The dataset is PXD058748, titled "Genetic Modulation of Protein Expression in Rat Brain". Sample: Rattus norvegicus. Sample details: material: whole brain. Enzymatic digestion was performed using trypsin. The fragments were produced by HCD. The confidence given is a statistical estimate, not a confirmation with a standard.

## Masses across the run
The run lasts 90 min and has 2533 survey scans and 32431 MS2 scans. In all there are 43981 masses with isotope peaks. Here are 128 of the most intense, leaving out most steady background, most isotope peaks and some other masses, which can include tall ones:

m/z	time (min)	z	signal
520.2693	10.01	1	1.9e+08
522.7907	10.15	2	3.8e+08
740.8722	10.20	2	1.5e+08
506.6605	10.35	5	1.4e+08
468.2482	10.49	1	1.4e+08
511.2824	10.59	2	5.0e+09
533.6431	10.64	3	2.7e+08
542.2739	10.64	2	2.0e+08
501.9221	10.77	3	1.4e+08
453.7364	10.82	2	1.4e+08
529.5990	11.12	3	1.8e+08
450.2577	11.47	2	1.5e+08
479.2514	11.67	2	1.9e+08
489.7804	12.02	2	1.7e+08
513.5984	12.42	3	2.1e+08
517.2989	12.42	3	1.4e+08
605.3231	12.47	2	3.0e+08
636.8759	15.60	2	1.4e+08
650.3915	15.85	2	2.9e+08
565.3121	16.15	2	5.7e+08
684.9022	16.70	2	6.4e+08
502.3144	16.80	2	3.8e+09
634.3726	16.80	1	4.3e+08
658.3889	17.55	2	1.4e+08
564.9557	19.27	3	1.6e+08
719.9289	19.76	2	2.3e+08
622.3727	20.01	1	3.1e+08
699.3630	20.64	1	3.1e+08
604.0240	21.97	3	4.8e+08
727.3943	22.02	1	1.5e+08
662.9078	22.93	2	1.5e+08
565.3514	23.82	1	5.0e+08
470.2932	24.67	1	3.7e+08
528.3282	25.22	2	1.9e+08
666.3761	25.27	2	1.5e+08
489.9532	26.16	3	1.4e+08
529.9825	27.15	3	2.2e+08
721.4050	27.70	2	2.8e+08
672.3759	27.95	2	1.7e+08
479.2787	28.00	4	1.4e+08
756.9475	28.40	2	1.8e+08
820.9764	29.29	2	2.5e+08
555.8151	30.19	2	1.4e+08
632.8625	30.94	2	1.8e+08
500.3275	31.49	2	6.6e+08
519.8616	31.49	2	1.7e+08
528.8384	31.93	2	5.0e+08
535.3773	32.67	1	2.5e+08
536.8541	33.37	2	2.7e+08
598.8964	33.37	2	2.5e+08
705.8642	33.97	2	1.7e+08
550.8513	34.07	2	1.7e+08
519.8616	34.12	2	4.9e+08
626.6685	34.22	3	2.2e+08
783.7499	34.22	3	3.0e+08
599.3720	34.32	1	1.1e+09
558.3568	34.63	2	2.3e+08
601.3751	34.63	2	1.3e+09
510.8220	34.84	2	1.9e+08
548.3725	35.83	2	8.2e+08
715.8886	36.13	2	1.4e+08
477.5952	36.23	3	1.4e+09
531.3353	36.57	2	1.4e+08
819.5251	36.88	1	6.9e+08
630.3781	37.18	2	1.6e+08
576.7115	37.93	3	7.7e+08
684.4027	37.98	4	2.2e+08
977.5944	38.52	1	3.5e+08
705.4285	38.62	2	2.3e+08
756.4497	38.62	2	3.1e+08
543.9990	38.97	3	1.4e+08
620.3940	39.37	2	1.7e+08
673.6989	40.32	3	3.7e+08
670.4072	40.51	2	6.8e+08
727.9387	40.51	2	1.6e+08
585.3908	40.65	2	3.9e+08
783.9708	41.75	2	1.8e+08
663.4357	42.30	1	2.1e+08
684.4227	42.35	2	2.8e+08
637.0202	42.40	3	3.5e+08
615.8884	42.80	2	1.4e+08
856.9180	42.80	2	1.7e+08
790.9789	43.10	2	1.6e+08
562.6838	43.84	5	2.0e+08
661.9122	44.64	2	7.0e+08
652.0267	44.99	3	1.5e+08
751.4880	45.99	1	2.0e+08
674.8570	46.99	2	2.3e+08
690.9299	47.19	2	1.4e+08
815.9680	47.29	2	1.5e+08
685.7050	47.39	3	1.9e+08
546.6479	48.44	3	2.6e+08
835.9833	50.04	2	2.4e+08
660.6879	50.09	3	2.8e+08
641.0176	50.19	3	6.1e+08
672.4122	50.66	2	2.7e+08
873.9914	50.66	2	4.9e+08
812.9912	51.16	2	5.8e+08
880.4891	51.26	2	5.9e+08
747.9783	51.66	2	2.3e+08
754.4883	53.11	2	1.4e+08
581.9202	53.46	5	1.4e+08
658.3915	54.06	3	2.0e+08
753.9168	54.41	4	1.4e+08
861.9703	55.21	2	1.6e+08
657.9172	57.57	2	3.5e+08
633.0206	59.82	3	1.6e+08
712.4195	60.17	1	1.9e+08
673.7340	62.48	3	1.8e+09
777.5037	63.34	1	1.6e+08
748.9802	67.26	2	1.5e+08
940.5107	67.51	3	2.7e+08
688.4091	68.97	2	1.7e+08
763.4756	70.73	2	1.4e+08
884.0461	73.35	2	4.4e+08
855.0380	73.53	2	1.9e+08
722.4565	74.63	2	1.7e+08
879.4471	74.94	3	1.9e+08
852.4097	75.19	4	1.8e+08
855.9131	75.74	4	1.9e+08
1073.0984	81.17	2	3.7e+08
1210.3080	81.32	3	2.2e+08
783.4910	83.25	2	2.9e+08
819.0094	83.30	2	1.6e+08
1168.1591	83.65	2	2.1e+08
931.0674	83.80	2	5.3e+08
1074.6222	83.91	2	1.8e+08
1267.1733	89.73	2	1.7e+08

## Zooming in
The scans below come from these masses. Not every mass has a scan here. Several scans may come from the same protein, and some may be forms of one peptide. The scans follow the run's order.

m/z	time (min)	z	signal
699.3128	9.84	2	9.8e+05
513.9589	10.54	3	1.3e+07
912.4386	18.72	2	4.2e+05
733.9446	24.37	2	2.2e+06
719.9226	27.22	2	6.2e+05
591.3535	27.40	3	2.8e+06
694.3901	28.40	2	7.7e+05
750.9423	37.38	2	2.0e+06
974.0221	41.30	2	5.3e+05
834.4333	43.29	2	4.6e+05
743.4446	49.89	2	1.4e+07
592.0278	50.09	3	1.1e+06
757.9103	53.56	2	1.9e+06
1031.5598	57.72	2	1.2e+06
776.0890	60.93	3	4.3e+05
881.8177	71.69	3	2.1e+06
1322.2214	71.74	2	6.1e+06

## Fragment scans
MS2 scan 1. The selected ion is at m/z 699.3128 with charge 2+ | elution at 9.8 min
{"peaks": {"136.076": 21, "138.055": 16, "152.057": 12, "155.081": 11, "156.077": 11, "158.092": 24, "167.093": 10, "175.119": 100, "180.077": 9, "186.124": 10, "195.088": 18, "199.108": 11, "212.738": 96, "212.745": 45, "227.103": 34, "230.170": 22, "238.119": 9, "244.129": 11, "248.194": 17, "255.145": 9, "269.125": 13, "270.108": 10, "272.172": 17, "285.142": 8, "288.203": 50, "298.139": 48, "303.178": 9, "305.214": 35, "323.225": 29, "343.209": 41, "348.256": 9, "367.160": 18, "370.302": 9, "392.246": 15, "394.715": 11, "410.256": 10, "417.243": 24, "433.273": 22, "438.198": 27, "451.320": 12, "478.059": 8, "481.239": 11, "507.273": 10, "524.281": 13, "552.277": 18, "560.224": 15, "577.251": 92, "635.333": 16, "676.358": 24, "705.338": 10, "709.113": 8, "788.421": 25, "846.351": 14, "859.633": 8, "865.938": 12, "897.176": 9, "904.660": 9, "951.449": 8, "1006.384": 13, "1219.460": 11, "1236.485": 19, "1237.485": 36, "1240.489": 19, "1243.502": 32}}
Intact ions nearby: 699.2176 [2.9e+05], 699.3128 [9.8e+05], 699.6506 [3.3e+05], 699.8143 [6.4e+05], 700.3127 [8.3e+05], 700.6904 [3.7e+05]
Hits: {"(+304.21)-SC(+57.02)PGDC(+57.02)NQR": "medium"}
From: Tenascin XB (Tnxb, A0A8I6AJ44), if the peptide is right
Assignments: {"y1": 175.12, "y4": 577.25, "cleaved tag": 305.21, "y1-17": 158.09, "b2": 552.28, "y4-17": 560.22, "b1": 392.25, "y7": 846.35, "y8": 1006.38, "a2": 524.28, "internal-PGD": 270.11, "y2": 303.18}

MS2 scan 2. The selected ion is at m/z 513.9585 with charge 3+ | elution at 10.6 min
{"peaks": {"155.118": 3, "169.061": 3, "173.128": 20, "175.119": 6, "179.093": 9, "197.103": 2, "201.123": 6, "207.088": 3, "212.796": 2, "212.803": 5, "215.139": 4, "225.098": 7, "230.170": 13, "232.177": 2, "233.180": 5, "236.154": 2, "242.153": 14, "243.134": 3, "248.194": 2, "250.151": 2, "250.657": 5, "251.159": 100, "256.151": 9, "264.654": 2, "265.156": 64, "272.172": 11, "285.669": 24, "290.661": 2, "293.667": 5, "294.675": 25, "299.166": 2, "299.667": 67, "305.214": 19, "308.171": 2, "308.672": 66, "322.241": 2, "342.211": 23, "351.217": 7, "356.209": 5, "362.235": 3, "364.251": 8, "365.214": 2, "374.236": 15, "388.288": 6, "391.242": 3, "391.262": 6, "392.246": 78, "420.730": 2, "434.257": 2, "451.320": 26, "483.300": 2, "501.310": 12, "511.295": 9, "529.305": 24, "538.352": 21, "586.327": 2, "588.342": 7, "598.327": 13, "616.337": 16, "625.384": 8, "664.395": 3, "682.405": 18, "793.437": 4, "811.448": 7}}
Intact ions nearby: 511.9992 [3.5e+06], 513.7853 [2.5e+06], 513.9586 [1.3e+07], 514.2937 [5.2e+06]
Hits: {"(+304.21)-SHSLEGSSK(+304.21)": "high"}
From: Disks large-associated protein 2 (Dlgap2, P97837)
Assignments: {"b1": 392.25, "b3-18(2+)": 299.67, "b3(2+)": 308.67, "b2(2+)": 265.16, "y1": 451.32, "b2": 529.31, "y2": 538.35, "internal-SL-28": 173.13, "cleaved tag": 305.21, "y4": 682.41, "b3": 616.34, "b3-18": 598.33, "a2": 501.31, "b2-18": 511.30, "b2-18(2+)": 256.15, "a1": 364.25, "y3": 625.38, "a3": 588.34, "y5": 811.45, "internal-HS": 225.10, "internal-SL": 201.12, "b4-18(2+)": 356.21, "y5-18": 793.44, "internal-LE-28": 215.14, "y4-18": 664.40, "internal-LE": 243.13, "internal-HS-18": 207.09, "b5-18(2+)": 420.73, "internal-HS-28": 197.10, "b4(2+)": 365.21}

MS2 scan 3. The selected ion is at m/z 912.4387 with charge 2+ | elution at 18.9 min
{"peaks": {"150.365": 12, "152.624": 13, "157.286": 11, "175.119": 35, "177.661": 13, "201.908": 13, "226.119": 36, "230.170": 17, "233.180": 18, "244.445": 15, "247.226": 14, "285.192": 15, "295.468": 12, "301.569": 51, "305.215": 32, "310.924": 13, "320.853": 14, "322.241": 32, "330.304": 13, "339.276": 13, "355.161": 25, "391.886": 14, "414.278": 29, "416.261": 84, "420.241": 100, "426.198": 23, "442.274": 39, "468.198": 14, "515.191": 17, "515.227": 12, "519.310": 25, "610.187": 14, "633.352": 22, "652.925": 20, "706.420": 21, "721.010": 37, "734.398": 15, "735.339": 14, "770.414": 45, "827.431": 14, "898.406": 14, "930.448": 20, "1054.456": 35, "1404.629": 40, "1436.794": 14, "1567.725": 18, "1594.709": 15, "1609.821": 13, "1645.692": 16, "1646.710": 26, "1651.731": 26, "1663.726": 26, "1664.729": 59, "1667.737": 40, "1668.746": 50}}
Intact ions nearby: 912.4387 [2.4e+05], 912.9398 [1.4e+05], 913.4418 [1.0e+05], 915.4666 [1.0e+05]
Hits: {"(+304.21)-DVNTC(+57.02)C(+57.02)PQEAAVR": "high"}
From: RCR-type E3 ubiquitin transferase (Mycbp2, A0A8I6A2N3)
Assignments: {"b1": 420.24, "y4": 416.26, "y7": 770.41, "y12": 1404.63, "y1": 175.12, "b6": 1054.46, "cleaved tag": 305.22, "b2": 519.31, "internal-PQE": 355.16, "internal-PQEA": 426.20, "b3": 633.35, "y8": 930.45, "internal-C(+57.02)PQE": 515.19, "b4": 734.40}

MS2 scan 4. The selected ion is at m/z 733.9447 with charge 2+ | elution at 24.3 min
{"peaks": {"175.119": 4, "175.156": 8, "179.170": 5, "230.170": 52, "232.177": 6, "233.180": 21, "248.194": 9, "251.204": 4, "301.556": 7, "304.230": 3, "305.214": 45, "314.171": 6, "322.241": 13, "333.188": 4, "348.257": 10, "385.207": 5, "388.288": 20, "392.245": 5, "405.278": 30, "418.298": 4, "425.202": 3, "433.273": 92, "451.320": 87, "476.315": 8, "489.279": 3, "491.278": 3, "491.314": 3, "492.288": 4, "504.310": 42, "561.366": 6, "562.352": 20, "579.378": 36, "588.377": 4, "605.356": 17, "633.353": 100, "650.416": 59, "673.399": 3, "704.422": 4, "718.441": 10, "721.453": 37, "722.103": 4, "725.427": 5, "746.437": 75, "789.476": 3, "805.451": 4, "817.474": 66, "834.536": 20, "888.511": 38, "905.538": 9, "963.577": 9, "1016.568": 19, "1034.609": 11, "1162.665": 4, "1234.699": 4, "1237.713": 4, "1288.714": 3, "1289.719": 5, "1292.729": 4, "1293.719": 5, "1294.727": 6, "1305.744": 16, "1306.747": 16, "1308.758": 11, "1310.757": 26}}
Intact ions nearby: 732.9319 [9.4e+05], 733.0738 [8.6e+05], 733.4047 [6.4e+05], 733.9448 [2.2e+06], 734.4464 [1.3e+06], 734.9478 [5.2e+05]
Hits: {"(+304.21)-QAELAAQK(+304.21)": "high"}
From: Arginine and glutamate-rich protein 1 (Arglu1, Q5BJT0)
Assignments: {"b3": 633.35, "b1": 433.27, "y1": 451.32, "b4": 746.44, "b5": 817.47, "y3": 650.42, "cleaved tag": 305.21, "b2": 504.31, "b6": 888.51, "y4": 721.45, "y2": 579.38, "a1": 405.28, "y5": 834.54, "y2-17": 562.35, "b7": 1016.57, "a3": 605.36, "y7": 1034.61, "a4": 718.44, "y6": 963.58, "a2": 476.32, "internal-AEL": 314.17, "y2-18": 561.37, "internal-AELA": 385.21, "p-17(2+)": 725.43, "y4-17": 704.42, "a5": 789.48}

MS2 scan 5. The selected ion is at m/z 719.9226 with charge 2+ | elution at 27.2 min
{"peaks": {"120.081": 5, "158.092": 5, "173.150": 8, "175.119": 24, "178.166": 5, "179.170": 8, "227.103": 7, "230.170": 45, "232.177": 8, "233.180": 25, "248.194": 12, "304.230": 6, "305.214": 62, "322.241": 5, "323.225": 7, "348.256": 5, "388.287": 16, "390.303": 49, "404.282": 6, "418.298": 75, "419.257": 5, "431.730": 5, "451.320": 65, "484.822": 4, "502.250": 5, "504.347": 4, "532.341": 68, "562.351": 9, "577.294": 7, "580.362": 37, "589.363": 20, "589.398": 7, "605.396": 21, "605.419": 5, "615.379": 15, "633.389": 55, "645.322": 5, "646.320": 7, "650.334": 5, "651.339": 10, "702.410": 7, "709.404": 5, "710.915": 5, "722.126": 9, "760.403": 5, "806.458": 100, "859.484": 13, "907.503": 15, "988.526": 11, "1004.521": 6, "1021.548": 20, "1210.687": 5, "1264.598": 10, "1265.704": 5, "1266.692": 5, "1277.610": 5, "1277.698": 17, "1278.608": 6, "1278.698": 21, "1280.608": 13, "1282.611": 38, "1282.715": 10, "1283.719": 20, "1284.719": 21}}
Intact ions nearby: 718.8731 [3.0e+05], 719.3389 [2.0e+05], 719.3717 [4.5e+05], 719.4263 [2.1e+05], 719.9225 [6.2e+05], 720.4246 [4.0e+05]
Hits: {"(+304.21)-LNTPEEK(+304.21)": "high"}
From: TP53-binding protein 1 (Tp53bp1, F1M842)
Assignments: {"y4": 806.46, "b1": 418.30, "b2": 532.34, "y1": 451.32, "cleaved tag": 305.21, "b3": 633.39, "a1": 390.30, "y2": 580.36, "a3": 605.40, "y6": 1021.55, "b3-18": 615.38, "y5": 907.50, "b5": 859.48, "b6": 988.53, "y2-18": 562.35, "internal-PE": 227.10, "y6-17": 1004.52, "y3": 709.40, "p-18(2+)": 710.92, "a2": 504.35}

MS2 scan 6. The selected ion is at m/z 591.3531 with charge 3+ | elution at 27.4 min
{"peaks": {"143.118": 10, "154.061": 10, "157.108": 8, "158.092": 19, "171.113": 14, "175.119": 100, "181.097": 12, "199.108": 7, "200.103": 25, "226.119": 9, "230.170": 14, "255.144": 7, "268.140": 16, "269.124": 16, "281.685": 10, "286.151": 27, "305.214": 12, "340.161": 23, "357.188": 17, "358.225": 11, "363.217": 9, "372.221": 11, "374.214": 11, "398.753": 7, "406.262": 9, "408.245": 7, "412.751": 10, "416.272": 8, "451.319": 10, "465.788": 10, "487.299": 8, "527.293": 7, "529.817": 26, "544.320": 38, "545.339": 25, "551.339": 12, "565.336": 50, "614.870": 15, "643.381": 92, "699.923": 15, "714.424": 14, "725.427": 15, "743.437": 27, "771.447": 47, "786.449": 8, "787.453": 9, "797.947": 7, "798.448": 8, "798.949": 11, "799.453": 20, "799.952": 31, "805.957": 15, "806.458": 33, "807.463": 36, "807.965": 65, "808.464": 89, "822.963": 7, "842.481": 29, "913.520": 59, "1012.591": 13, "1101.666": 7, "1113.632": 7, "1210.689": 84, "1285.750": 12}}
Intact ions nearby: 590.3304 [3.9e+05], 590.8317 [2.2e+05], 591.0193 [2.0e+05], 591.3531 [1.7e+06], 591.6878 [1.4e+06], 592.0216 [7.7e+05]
Hits: {"(+304.21)-TRPTVAAGAVGLAQR": "high"}
From: Medium-chain specific acyl-CoA dehydrogenase, mitochondrial (Acadm, P08503)
Assignments: {"y1": 175.12, "y13": 1210.69, "y10": 913.52, "b9(2+)": 565.34, "y8": 771.45, "y5": 544.32, "y9": 842.48, "b4-17": 743.44, "y2-17": 286.15, "b8(2+)": 529.82, "b2-17": 545.34, "internal-AQ": 200.10, "y1-17": 158.09, "y3-17": 357.19, "b10(2+)": 614.87, "b12(2+)": 699.92, "y7": 714.42, "internal-VA": 171.11, "y11": 1012.59, "internal-PT-18": 181.10, "cleaved tag": 305.21, "b11": 1285.75, "y3": 374.21, "b4-17(2+)": 372.22, "internal-VA-28": 143.12, "b6(2+)": 465.79, "b2(2+)": 281.69, "b1": 406.26, "y1-18": 157.11, "y4": 487.30, "internal-PT": 199.11, "y5-17": 527.29, "y12": 1113.63}

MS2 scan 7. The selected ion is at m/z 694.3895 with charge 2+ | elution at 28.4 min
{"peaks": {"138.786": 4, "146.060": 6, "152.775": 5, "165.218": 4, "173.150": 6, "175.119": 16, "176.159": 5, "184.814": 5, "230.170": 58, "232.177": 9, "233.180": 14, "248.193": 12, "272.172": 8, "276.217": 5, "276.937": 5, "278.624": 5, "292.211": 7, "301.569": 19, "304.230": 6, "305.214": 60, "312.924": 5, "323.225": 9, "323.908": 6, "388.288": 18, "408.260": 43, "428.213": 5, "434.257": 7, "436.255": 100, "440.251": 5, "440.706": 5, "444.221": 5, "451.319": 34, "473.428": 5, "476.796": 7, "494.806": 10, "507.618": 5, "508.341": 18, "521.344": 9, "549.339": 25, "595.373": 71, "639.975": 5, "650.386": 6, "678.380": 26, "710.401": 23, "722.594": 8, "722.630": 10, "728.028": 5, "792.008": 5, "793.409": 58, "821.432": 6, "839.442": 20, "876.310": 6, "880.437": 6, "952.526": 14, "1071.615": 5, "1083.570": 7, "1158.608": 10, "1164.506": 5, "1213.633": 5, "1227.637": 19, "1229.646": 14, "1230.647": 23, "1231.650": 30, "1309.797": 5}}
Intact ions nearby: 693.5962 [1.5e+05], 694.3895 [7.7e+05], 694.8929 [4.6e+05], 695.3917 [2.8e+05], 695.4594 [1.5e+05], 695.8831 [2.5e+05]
Hits: {"(+304.21)-MIEDSGK(+304.21)": "high"}
From: Dystrobrevin, alpha (Dtna, A0A8I6AQU5)
Assignments: {"b1": 436.26, "y3": 595.37, "cleaved tag": 305.21, "b4": 793.41, "a1": 408.26, "y1": 451.32, "b3": 678.38, "b2": 549.34, "y4": 710.40, "y5": 839.44, "y2": 508.34, "y6": 952.53, "a2": 521.34, "a3": 650.39, "y5-18": 821.43, "b5": 880.44}

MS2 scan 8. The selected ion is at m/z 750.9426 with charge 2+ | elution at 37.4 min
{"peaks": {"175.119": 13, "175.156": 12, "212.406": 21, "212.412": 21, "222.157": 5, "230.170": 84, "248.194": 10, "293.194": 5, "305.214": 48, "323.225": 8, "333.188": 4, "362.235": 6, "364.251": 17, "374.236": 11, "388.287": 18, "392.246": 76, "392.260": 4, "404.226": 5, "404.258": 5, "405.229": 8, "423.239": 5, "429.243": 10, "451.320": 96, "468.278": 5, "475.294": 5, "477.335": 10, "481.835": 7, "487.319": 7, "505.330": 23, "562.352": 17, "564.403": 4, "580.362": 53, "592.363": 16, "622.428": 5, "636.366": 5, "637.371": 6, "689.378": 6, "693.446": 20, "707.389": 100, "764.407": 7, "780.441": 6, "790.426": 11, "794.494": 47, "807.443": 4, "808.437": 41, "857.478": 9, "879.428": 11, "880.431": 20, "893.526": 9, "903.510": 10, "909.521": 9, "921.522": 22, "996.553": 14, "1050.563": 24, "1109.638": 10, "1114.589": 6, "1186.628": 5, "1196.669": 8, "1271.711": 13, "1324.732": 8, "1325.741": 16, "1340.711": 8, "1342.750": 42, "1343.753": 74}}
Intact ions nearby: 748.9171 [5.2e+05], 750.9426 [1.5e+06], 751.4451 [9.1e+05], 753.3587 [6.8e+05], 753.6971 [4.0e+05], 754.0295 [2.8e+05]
Hits: {"(+304.21)-SLSDTIEK(+304.21)": "high"}
From: Dynactin subunit 1 (Dctn1, P28023)
Assignments: {"b4": 707.39, "y1": 451.32, "b1": 392.25, "y2": 580.36, "cleaved tag": 305.21, "y4": 794.49, "b5": 808.44, "b7": 1050.56, "b2": 505.33, "b6": 921.52, "y3": 693.45, "y2-18": 562.35, "a1": 364.25, "b3": 592.36, "y6": 996.55, "b5-18": 790.43, "a2": 477.34, "y7": 1109.64, "b6-18": 903.51, "a6": 893.53, "y5": 909.52, "b2-18": 487.32, "b4-18": 689.38, "a5": 780.44}

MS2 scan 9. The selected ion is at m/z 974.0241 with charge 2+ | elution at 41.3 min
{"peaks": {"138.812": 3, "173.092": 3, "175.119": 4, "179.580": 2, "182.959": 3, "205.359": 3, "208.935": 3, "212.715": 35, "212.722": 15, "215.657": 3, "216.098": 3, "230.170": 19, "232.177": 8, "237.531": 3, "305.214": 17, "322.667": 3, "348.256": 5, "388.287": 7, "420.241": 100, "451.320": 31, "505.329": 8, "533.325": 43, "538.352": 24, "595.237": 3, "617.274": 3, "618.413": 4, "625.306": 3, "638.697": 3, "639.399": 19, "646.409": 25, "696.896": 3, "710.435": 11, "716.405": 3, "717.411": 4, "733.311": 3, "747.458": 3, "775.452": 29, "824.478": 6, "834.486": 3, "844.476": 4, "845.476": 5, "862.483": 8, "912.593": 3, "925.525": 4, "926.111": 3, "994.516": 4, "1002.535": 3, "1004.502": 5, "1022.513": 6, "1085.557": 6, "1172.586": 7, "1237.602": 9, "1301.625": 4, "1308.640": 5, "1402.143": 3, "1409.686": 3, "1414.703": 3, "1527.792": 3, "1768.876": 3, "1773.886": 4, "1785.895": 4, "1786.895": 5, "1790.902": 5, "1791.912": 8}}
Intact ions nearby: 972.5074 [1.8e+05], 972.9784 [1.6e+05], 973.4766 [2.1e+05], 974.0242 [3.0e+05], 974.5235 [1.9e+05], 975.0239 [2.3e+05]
Hits: {"(+304.21)-DILESC(+57.02)TNATSK(+304.21)": "high"}
From: Cationic amino acid transporter 2 (Slc7a2, B5D5N9)
Assignments: {"b1": 420.24, "b2": 533.33, "y1": 451.32, "b4": 775.45, "b3": 646.41, "y2": 538.35, "y3": 639.40, "cleaved tag": 305.21, "y4": 710.44, "b8": 1237.60, "a2": 505.33, "b5": 862.48, "y8": 1172.59, "y5": 824.48, "b6": 1022.51, "y7": 1085.56, "b9": 1308.64, "b6-18": 1004.50, "y6": 925.53, "b5-18": 844.48, "y9": 1301.63, "a3": 618.41, "a6": 994.52, "a4": 747.46, "internal-AT": 173.09, "y11": 1527.79, "internal-TN": 216.10, "a5": 834.49, "y10": 1414.70, "b10": 1409.69}

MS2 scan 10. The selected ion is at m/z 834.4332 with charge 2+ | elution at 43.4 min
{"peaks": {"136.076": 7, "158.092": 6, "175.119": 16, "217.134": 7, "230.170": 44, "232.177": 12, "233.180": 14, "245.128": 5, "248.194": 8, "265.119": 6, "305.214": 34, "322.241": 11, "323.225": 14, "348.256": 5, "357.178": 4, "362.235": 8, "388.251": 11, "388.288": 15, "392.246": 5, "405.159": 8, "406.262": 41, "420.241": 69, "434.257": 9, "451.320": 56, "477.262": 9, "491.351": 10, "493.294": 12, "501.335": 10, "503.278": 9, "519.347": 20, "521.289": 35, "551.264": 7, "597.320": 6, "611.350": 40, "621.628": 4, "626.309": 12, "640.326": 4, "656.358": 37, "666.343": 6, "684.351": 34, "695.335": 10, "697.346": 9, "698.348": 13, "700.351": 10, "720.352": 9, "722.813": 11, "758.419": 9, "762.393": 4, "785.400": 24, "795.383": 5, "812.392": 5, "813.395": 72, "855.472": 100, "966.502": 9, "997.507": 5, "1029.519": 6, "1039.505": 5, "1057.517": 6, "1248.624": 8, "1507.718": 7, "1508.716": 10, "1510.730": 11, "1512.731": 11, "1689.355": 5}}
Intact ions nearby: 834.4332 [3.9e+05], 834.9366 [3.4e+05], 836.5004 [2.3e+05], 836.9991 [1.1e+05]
Hits: {"(+304.21)-DTYEPFC(+57.02)K(+304.21)": "high"}
From: BTB/POZ domain-containing adapter for CUL3-mediated RhoA degradation protein 3 (Kctd10, Q7TPL3)
Assignments: {"y4": 855.47, "b4": 813.40, "b1": 420.24, "y1": 451.32, "y2": 611.35, "a3": 656.36, "b2": 521.29, "b3": 684.35, "cleaved tag": 305.21, "a4": 785.40, "a2": 493.29, "y5-18": 966.50, "b2-18": 503.28, "y3": 758.42, "y7": 1248.62, "internal-PFC(+57.02)": 405.16, "internal-PF-28": 217.13, "Y immonium": 136.08, "a6": 1029.52, "b3-18": 666.34, "internal-TY": 265.12, "b6": 1057.52, "a1": 392.25, "b6-18": 1039.51, "internal-PF": 245.13, "b4-18": 795.38}

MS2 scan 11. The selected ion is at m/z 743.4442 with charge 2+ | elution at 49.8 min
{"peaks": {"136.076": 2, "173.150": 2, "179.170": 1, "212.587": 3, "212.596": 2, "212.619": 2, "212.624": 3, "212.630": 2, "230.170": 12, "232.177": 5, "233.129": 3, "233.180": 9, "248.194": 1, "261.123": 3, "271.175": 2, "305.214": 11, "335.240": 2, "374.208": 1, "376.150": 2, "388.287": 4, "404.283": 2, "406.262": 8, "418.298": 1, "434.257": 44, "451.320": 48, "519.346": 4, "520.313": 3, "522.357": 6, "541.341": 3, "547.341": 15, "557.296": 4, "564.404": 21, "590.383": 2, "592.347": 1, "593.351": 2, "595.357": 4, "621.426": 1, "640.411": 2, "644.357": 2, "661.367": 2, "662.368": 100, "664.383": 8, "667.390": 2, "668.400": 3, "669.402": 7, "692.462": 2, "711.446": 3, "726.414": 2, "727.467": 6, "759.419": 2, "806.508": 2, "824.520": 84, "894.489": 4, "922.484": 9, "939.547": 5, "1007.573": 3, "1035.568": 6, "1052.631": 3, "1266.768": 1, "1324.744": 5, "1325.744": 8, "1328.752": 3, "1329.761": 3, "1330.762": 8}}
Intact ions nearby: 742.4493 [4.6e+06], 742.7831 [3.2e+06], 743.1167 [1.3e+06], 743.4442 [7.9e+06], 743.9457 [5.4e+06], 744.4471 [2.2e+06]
Hits: {"(+304.21)-EIDM(+15.99)LLK(+304.21)": "fairly high"}
From: Programmed cell death protein 4 (Pdcd4, Q9JID1)
Assignments: {"b3": 662.37, "y4": 824.52, "y1": 451.32, "b1": 434.26, "y2": 564.40, "b2": 547.34, "cleaved tag": 305.21, "b5": 922.48, "a1": 406.26, "b6": 1035.57, "y5": 939.55, "a5": 894.49, "a2": 519.35, "p-64(2+)": 711.45, "y6": 1052.63, "a6": 1007.57, "b3-18": 644.36, "y4-18": 806.51, "internal-IDM(+15.99)": 376.15, "internal-M(+15.99)LL": 374.21}

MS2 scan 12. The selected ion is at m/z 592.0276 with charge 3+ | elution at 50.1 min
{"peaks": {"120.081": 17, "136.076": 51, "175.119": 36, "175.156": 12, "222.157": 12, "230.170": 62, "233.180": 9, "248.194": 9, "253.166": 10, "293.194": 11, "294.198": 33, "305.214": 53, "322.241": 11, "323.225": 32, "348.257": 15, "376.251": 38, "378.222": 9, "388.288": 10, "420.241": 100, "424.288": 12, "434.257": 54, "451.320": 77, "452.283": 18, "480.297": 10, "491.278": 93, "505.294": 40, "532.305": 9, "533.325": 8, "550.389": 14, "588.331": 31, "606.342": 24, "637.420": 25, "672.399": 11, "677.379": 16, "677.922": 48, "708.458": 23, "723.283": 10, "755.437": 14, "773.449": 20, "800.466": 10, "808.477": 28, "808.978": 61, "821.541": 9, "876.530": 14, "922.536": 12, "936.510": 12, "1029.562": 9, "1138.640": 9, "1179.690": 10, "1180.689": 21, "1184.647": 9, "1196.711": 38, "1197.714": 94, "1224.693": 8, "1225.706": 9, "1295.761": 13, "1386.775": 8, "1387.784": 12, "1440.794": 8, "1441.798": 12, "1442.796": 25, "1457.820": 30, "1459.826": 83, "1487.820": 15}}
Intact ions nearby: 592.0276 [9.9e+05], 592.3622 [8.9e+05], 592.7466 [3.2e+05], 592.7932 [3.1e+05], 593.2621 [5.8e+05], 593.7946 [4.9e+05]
Hits: {"(+304.21)-DLRTYLASVK(+304.21)": "high"}
From: Myc box-dependent-interacting protein 1 (Bin1, O08839)
Assignments: {"b1": 420.24, "y1": 451.32, "cleaved tag": 305.21, "Y immonium": 136.08, "y9(2+)": 677.92, "y3": 637.42, "y4": 708.46, "b4-17": 773.45, "y9(3+)": 452.28, "y2": 550.39, "b5-17": 936.51, "b3-17": 672.40, "y5": 821.54, "b8 13C": 1225.71, "b8": 1224.69, "b2": 533.33}

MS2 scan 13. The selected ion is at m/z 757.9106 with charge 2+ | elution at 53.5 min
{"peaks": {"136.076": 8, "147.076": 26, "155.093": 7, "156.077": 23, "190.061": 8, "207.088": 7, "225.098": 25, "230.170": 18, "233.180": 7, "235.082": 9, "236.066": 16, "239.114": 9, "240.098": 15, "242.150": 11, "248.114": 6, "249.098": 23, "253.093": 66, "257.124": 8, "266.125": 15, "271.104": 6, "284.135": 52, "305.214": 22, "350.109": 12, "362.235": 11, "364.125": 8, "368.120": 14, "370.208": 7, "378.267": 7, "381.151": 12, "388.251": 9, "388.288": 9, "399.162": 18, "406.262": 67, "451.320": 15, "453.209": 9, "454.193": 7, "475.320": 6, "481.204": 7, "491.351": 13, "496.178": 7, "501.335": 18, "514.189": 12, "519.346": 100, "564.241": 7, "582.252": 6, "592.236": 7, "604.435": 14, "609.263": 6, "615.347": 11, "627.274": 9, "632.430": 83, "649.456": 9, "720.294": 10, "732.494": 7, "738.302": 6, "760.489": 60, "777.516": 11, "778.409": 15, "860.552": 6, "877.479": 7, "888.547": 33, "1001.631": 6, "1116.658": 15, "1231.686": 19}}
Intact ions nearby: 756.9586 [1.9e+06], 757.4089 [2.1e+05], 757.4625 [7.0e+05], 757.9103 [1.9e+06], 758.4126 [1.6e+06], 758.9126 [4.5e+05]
Hits: {"(+304.21)-TLLQQLDDHQ": "high"}
From: Pre-mRNA processing factor 40 homolog B (Prpf40b, A0ABK0M0G0)
Assignments: {"b2": 519.35, "b3": 632.43, "b1": 406.26, "internal-DH": 253.09, "b4": 760.49, "y2": 284.14, "b5": 888.55, "y1": 147.08, "internal-DH-28": 225.10, "cleaved tag": 305.21, "b8": 1231.69, "y3": 399.16, "b2-18": 501.34, "b7": 1116.66, "y2-18": 266.13, "internal-DDH": 368.12, "a3": 604.44, "a2": 491.35, "y3-18": 381.15, "y4": 514.19, "internal-LQ": 242.15, "y5": 627.27, "internal-QQ": 257.12, "y4-18": 496.18, "a1": 378.27, "internal-LQQ": 370.21, "a4": 732.49, "internal-LDDH": 481.20, "a5": 860.55, "y5-18": 609.26, "y6-17": 738.30, "b6": 1001.63}

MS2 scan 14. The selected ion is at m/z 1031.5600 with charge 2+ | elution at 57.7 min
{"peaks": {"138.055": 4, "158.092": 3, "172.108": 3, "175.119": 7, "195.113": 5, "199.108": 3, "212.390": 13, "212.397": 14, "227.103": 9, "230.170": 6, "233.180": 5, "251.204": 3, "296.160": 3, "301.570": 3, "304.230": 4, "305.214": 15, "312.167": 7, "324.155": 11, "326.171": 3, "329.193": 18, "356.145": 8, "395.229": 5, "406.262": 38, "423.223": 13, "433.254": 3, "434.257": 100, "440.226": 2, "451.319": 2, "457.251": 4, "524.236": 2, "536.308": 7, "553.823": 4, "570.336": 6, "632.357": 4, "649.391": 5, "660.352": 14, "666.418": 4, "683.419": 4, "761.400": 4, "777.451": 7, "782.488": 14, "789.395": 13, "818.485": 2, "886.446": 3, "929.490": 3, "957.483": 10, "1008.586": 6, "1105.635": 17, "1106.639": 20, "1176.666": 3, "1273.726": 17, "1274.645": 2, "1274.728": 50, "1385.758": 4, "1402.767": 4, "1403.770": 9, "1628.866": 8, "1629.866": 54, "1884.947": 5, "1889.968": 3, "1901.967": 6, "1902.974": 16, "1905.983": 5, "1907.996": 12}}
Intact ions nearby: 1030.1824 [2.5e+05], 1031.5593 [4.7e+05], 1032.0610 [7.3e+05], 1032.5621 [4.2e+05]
Hits: {"(+304.21)-EPEEPAPPEVLLQPGR": "high"}
From: DENN domain-containing protein 11 (Dennd11, Q0PGW2)
Assignments: {"b1": 434.26, "a1": 406.26, "y10 13C": 1106.64, "y3": 329.19, "y12": 1273.73, "y10": 1105.64, "cleaved tag": 305.21, "b3": 660.35, "y7": 782.49, "internal-PPEV": 423.22, "b4": 789.40, "internal-PPE": 324.16, "b6": 957.48, "internal-PE": 227.10, "y15": 1628.87, "internal-PEE": 356.15, "y1": 175.12, "y3-17": 312.17, "internal-PPEVL": 536.31, "y5": 570.34, "y9": 1008.59, "internal-PPEVLL": 649.39, "internal-PP": 195.11, "a4": 761.40, "y4": 457.25, "y6": 683.42, "y13": 1402.77, "a3": 632.36, "internal-PEV": 326.17, "a6": 929.49, "internal-PE-28": 199.11, "b5": 886.45, "y11": 1176.67, "y1-17": 158.09, "y4-17": 440.23, "internal-PEEPA": 524.24}

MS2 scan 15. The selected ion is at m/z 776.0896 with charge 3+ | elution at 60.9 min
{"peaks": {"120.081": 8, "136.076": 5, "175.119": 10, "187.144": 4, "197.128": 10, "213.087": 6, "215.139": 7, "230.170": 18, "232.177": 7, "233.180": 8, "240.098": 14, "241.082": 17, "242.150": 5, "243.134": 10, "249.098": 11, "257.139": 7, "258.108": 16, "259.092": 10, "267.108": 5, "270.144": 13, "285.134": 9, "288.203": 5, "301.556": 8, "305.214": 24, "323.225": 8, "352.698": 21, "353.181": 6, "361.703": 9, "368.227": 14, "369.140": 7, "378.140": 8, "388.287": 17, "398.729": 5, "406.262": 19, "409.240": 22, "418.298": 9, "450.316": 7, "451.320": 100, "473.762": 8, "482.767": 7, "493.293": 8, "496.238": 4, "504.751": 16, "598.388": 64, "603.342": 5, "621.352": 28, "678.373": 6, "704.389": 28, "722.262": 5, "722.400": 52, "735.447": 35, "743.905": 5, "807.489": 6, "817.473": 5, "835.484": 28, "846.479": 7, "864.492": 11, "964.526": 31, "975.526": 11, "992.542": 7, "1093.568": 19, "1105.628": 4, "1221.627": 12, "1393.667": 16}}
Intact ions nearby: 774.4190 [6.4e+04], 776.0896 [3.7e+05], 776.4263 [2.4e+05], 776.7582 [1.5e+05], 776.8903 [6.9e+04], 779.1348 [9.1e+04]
Hits: {"(+304.21)-TSQTLEEQIQEHFK(+304.21)": "high"}
From: Glutamine-dependent NAD(+) synthetase (Nadsyn1, Q812E8)
Assignments: {"y1": 451.32, "y2": 598.39, "b4": 722.40, "y3": 735.45, "b6": 964.53, "b4-18": 704.39, "b5": 835.48, "b3": 621.35, "cleaved tag": 305.21, "b7": 1093.57, "b1": 406.26, "internal-EE-18": 241.08, "internal-EQ": 258.11, "y3(2+)": 368.23, "internal-EQ-18": 240.10, "b8": 1221.63, "y5-17": 975.53, "y4": 864.49, "internal-EH-18": 249.10, "internal-TL-18": 197.13, "internal-EE": 259.09, "internal-LE": 243.13, "internal-HF": 285.13, "F immonium": 120.08, "b2": 493.29, "y4-18": 846.48, "y5": 992.54, "internal-TL": 215.14, "internal-HF-28": 257.14, "a5": 807.49, "b5-18": 817.47, "b3-18": 603.34, "internal-QI": 242.15, "internal-EH": 267.11, "internal-TL-28": 187.14, "y6": 1105.63}

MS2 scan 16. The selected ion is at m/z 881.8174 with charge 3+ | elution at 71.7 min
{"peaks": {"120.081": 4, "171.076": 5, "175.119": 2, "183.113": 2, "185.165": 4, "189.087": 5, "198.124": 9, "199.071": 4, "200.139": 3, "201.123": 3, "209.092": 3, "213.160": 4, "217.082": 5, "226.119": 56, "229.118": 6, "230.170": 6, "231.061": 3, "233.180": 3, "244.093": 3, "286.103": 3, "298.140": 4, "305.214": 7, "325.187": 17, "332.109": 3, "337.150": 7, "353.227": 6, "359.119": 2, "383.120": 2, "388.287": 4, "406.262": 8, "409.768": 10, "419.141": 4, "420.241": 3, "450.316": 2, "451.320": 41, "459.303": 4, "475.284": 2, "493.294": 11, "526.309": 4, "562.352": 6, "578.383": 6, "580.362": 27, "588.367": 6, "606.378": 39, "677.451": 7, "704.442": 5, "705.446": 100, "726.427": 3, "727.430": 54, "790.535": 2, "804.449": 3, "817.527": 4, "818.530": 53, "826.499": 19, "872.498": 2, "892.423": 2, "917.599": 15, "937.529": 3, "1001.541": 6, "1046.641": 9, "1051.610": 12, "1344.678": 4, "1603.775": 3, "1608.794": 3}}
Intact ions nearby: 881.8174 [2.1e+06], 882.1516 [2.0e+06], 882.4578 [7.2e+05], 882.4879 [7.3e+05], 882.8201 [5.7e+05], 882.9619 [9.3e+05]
Hits: {"(+304.21)-TSLVIVESTDDQPQVFEK(+304.21)": "high"}
From: Ankyrin 2 (Ank2, A0A0G2KAS9)
Assignments: {"b4": 705.45, "internal-QP": 226.12, "y3": 727.43, "b5": 818.53, "y1": 451.32, "b3": 606.38, "y2": 580.36, "y4": 826.50, "internal-PQV": 325.19, "b6": 917.60, "y6": 1051.61, "b2": 493.29, "b7": 1046.64, "internal-QP-28": 198.12, "b1": 406.26, "cleaved tag": 305.21, "a4": 677.45, "a3": 578.38, "b3-18": 588.37, "internal-VE": 229.12, "y2-18": 562.35, "internal-ST": 189.09, "internal-ES": 217.08, "internal-ST-18": 171.08, "y6(2+)": 526.31, "internal-LV-28": 185.17, "F immonium": 120.08, "internal-LV": 213.16, "internal-STDD": 419.14, "internal-ES-18": 199.07, "internal-DD": 231.06, "y5-17": 937.53, "internal-TDD": 332.11, "internal-SL": 201.12, "internal-DQ": 244.09, "b2-18": 475.28, "internal-SL-18": 183.11, "a5": 790.54, "internal-DDQ": 359.12}
Probably mixed in: (+304.21)-DVEDEILWVGER, 2+, precursor 882.46. Ions: y1 175.12, y7 872.50, b5 892.42, y8 1001.54, y11 1344.68

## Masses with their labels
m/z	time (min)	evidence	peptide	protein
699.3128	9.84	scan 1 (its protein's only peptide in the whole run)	(+304.21)-SC(+57.02)PGDC(+57.02)NQR (uncertain)	Tnxb, if the peptide is right (rests on one peptide)
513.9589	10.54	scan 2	(+304.21)-SHSLEGSSK(+304.21)	Dlgap2
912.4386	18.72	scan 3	(+304.21)-DVNTC(+57.02)C(+57.02)PQEAAVR	Mycbp2
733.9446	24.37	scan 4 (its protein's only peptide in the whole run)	(+304.21)-QAELAAQK(+304.21)	Arglu1 (rests on one peptide)
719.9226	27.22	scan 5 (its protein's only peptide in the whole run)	(+304.21)-LNTPEEK(+304.21)	Tp53bp1 (rests on one peptide)
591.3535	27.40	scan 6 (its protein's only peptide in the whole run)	(+304.21)-TRPTVAAGAVGLAQR	Acadm (rests on one peptide)
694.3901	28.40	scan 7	(+304.21)-MIEDSGK(+304.21)	Dtna
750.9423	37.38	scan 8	(+304.21)-SLSDTIEK(+304.21)	Dctn1
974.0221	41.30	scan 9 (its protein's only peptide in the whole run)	(+304.21)-DILESC(+57.02)TNATSK(+304.21)	Slc7a2 (rests on one peptide)
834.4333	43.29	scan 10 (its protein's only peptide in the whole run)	(+304.21)-DTYEPFC(+57.02)K(+304.21)	Kctd10 (rests on one peptide)
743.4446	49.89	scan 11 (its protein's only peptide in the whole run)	(+304.21)-EIDM(+15.99)LLK(+304.21)	Pdcd4 (rests on one peptide)
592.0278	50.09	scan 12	(+304.21)-DLRTYLASVK(+304.21)	Bin1
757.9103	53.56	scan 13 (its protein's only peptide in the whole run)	(+304.21)-TLLQQLDDHQ	Prpf40b (rests on one peptide)
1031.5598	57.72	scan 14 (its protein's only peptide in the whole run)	(+304.21)-EPEEPAPPEVLLQPGR	Dennd11 (rests on one peptide)
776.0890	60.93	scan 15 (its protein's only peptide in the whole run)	(+304.21)-TSQTLEEQIQEHFK(+304.21)	Nadsyn1 (rests on one peptide)
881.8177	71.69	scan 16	(+304.21)-TSLVIVESTDDQPQVFEK(+304.21)	Ank2
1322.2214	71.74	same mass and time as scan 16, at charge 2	(+304.21)-TSLVIVESTDDQPQVFEK(+304.21)	Ank2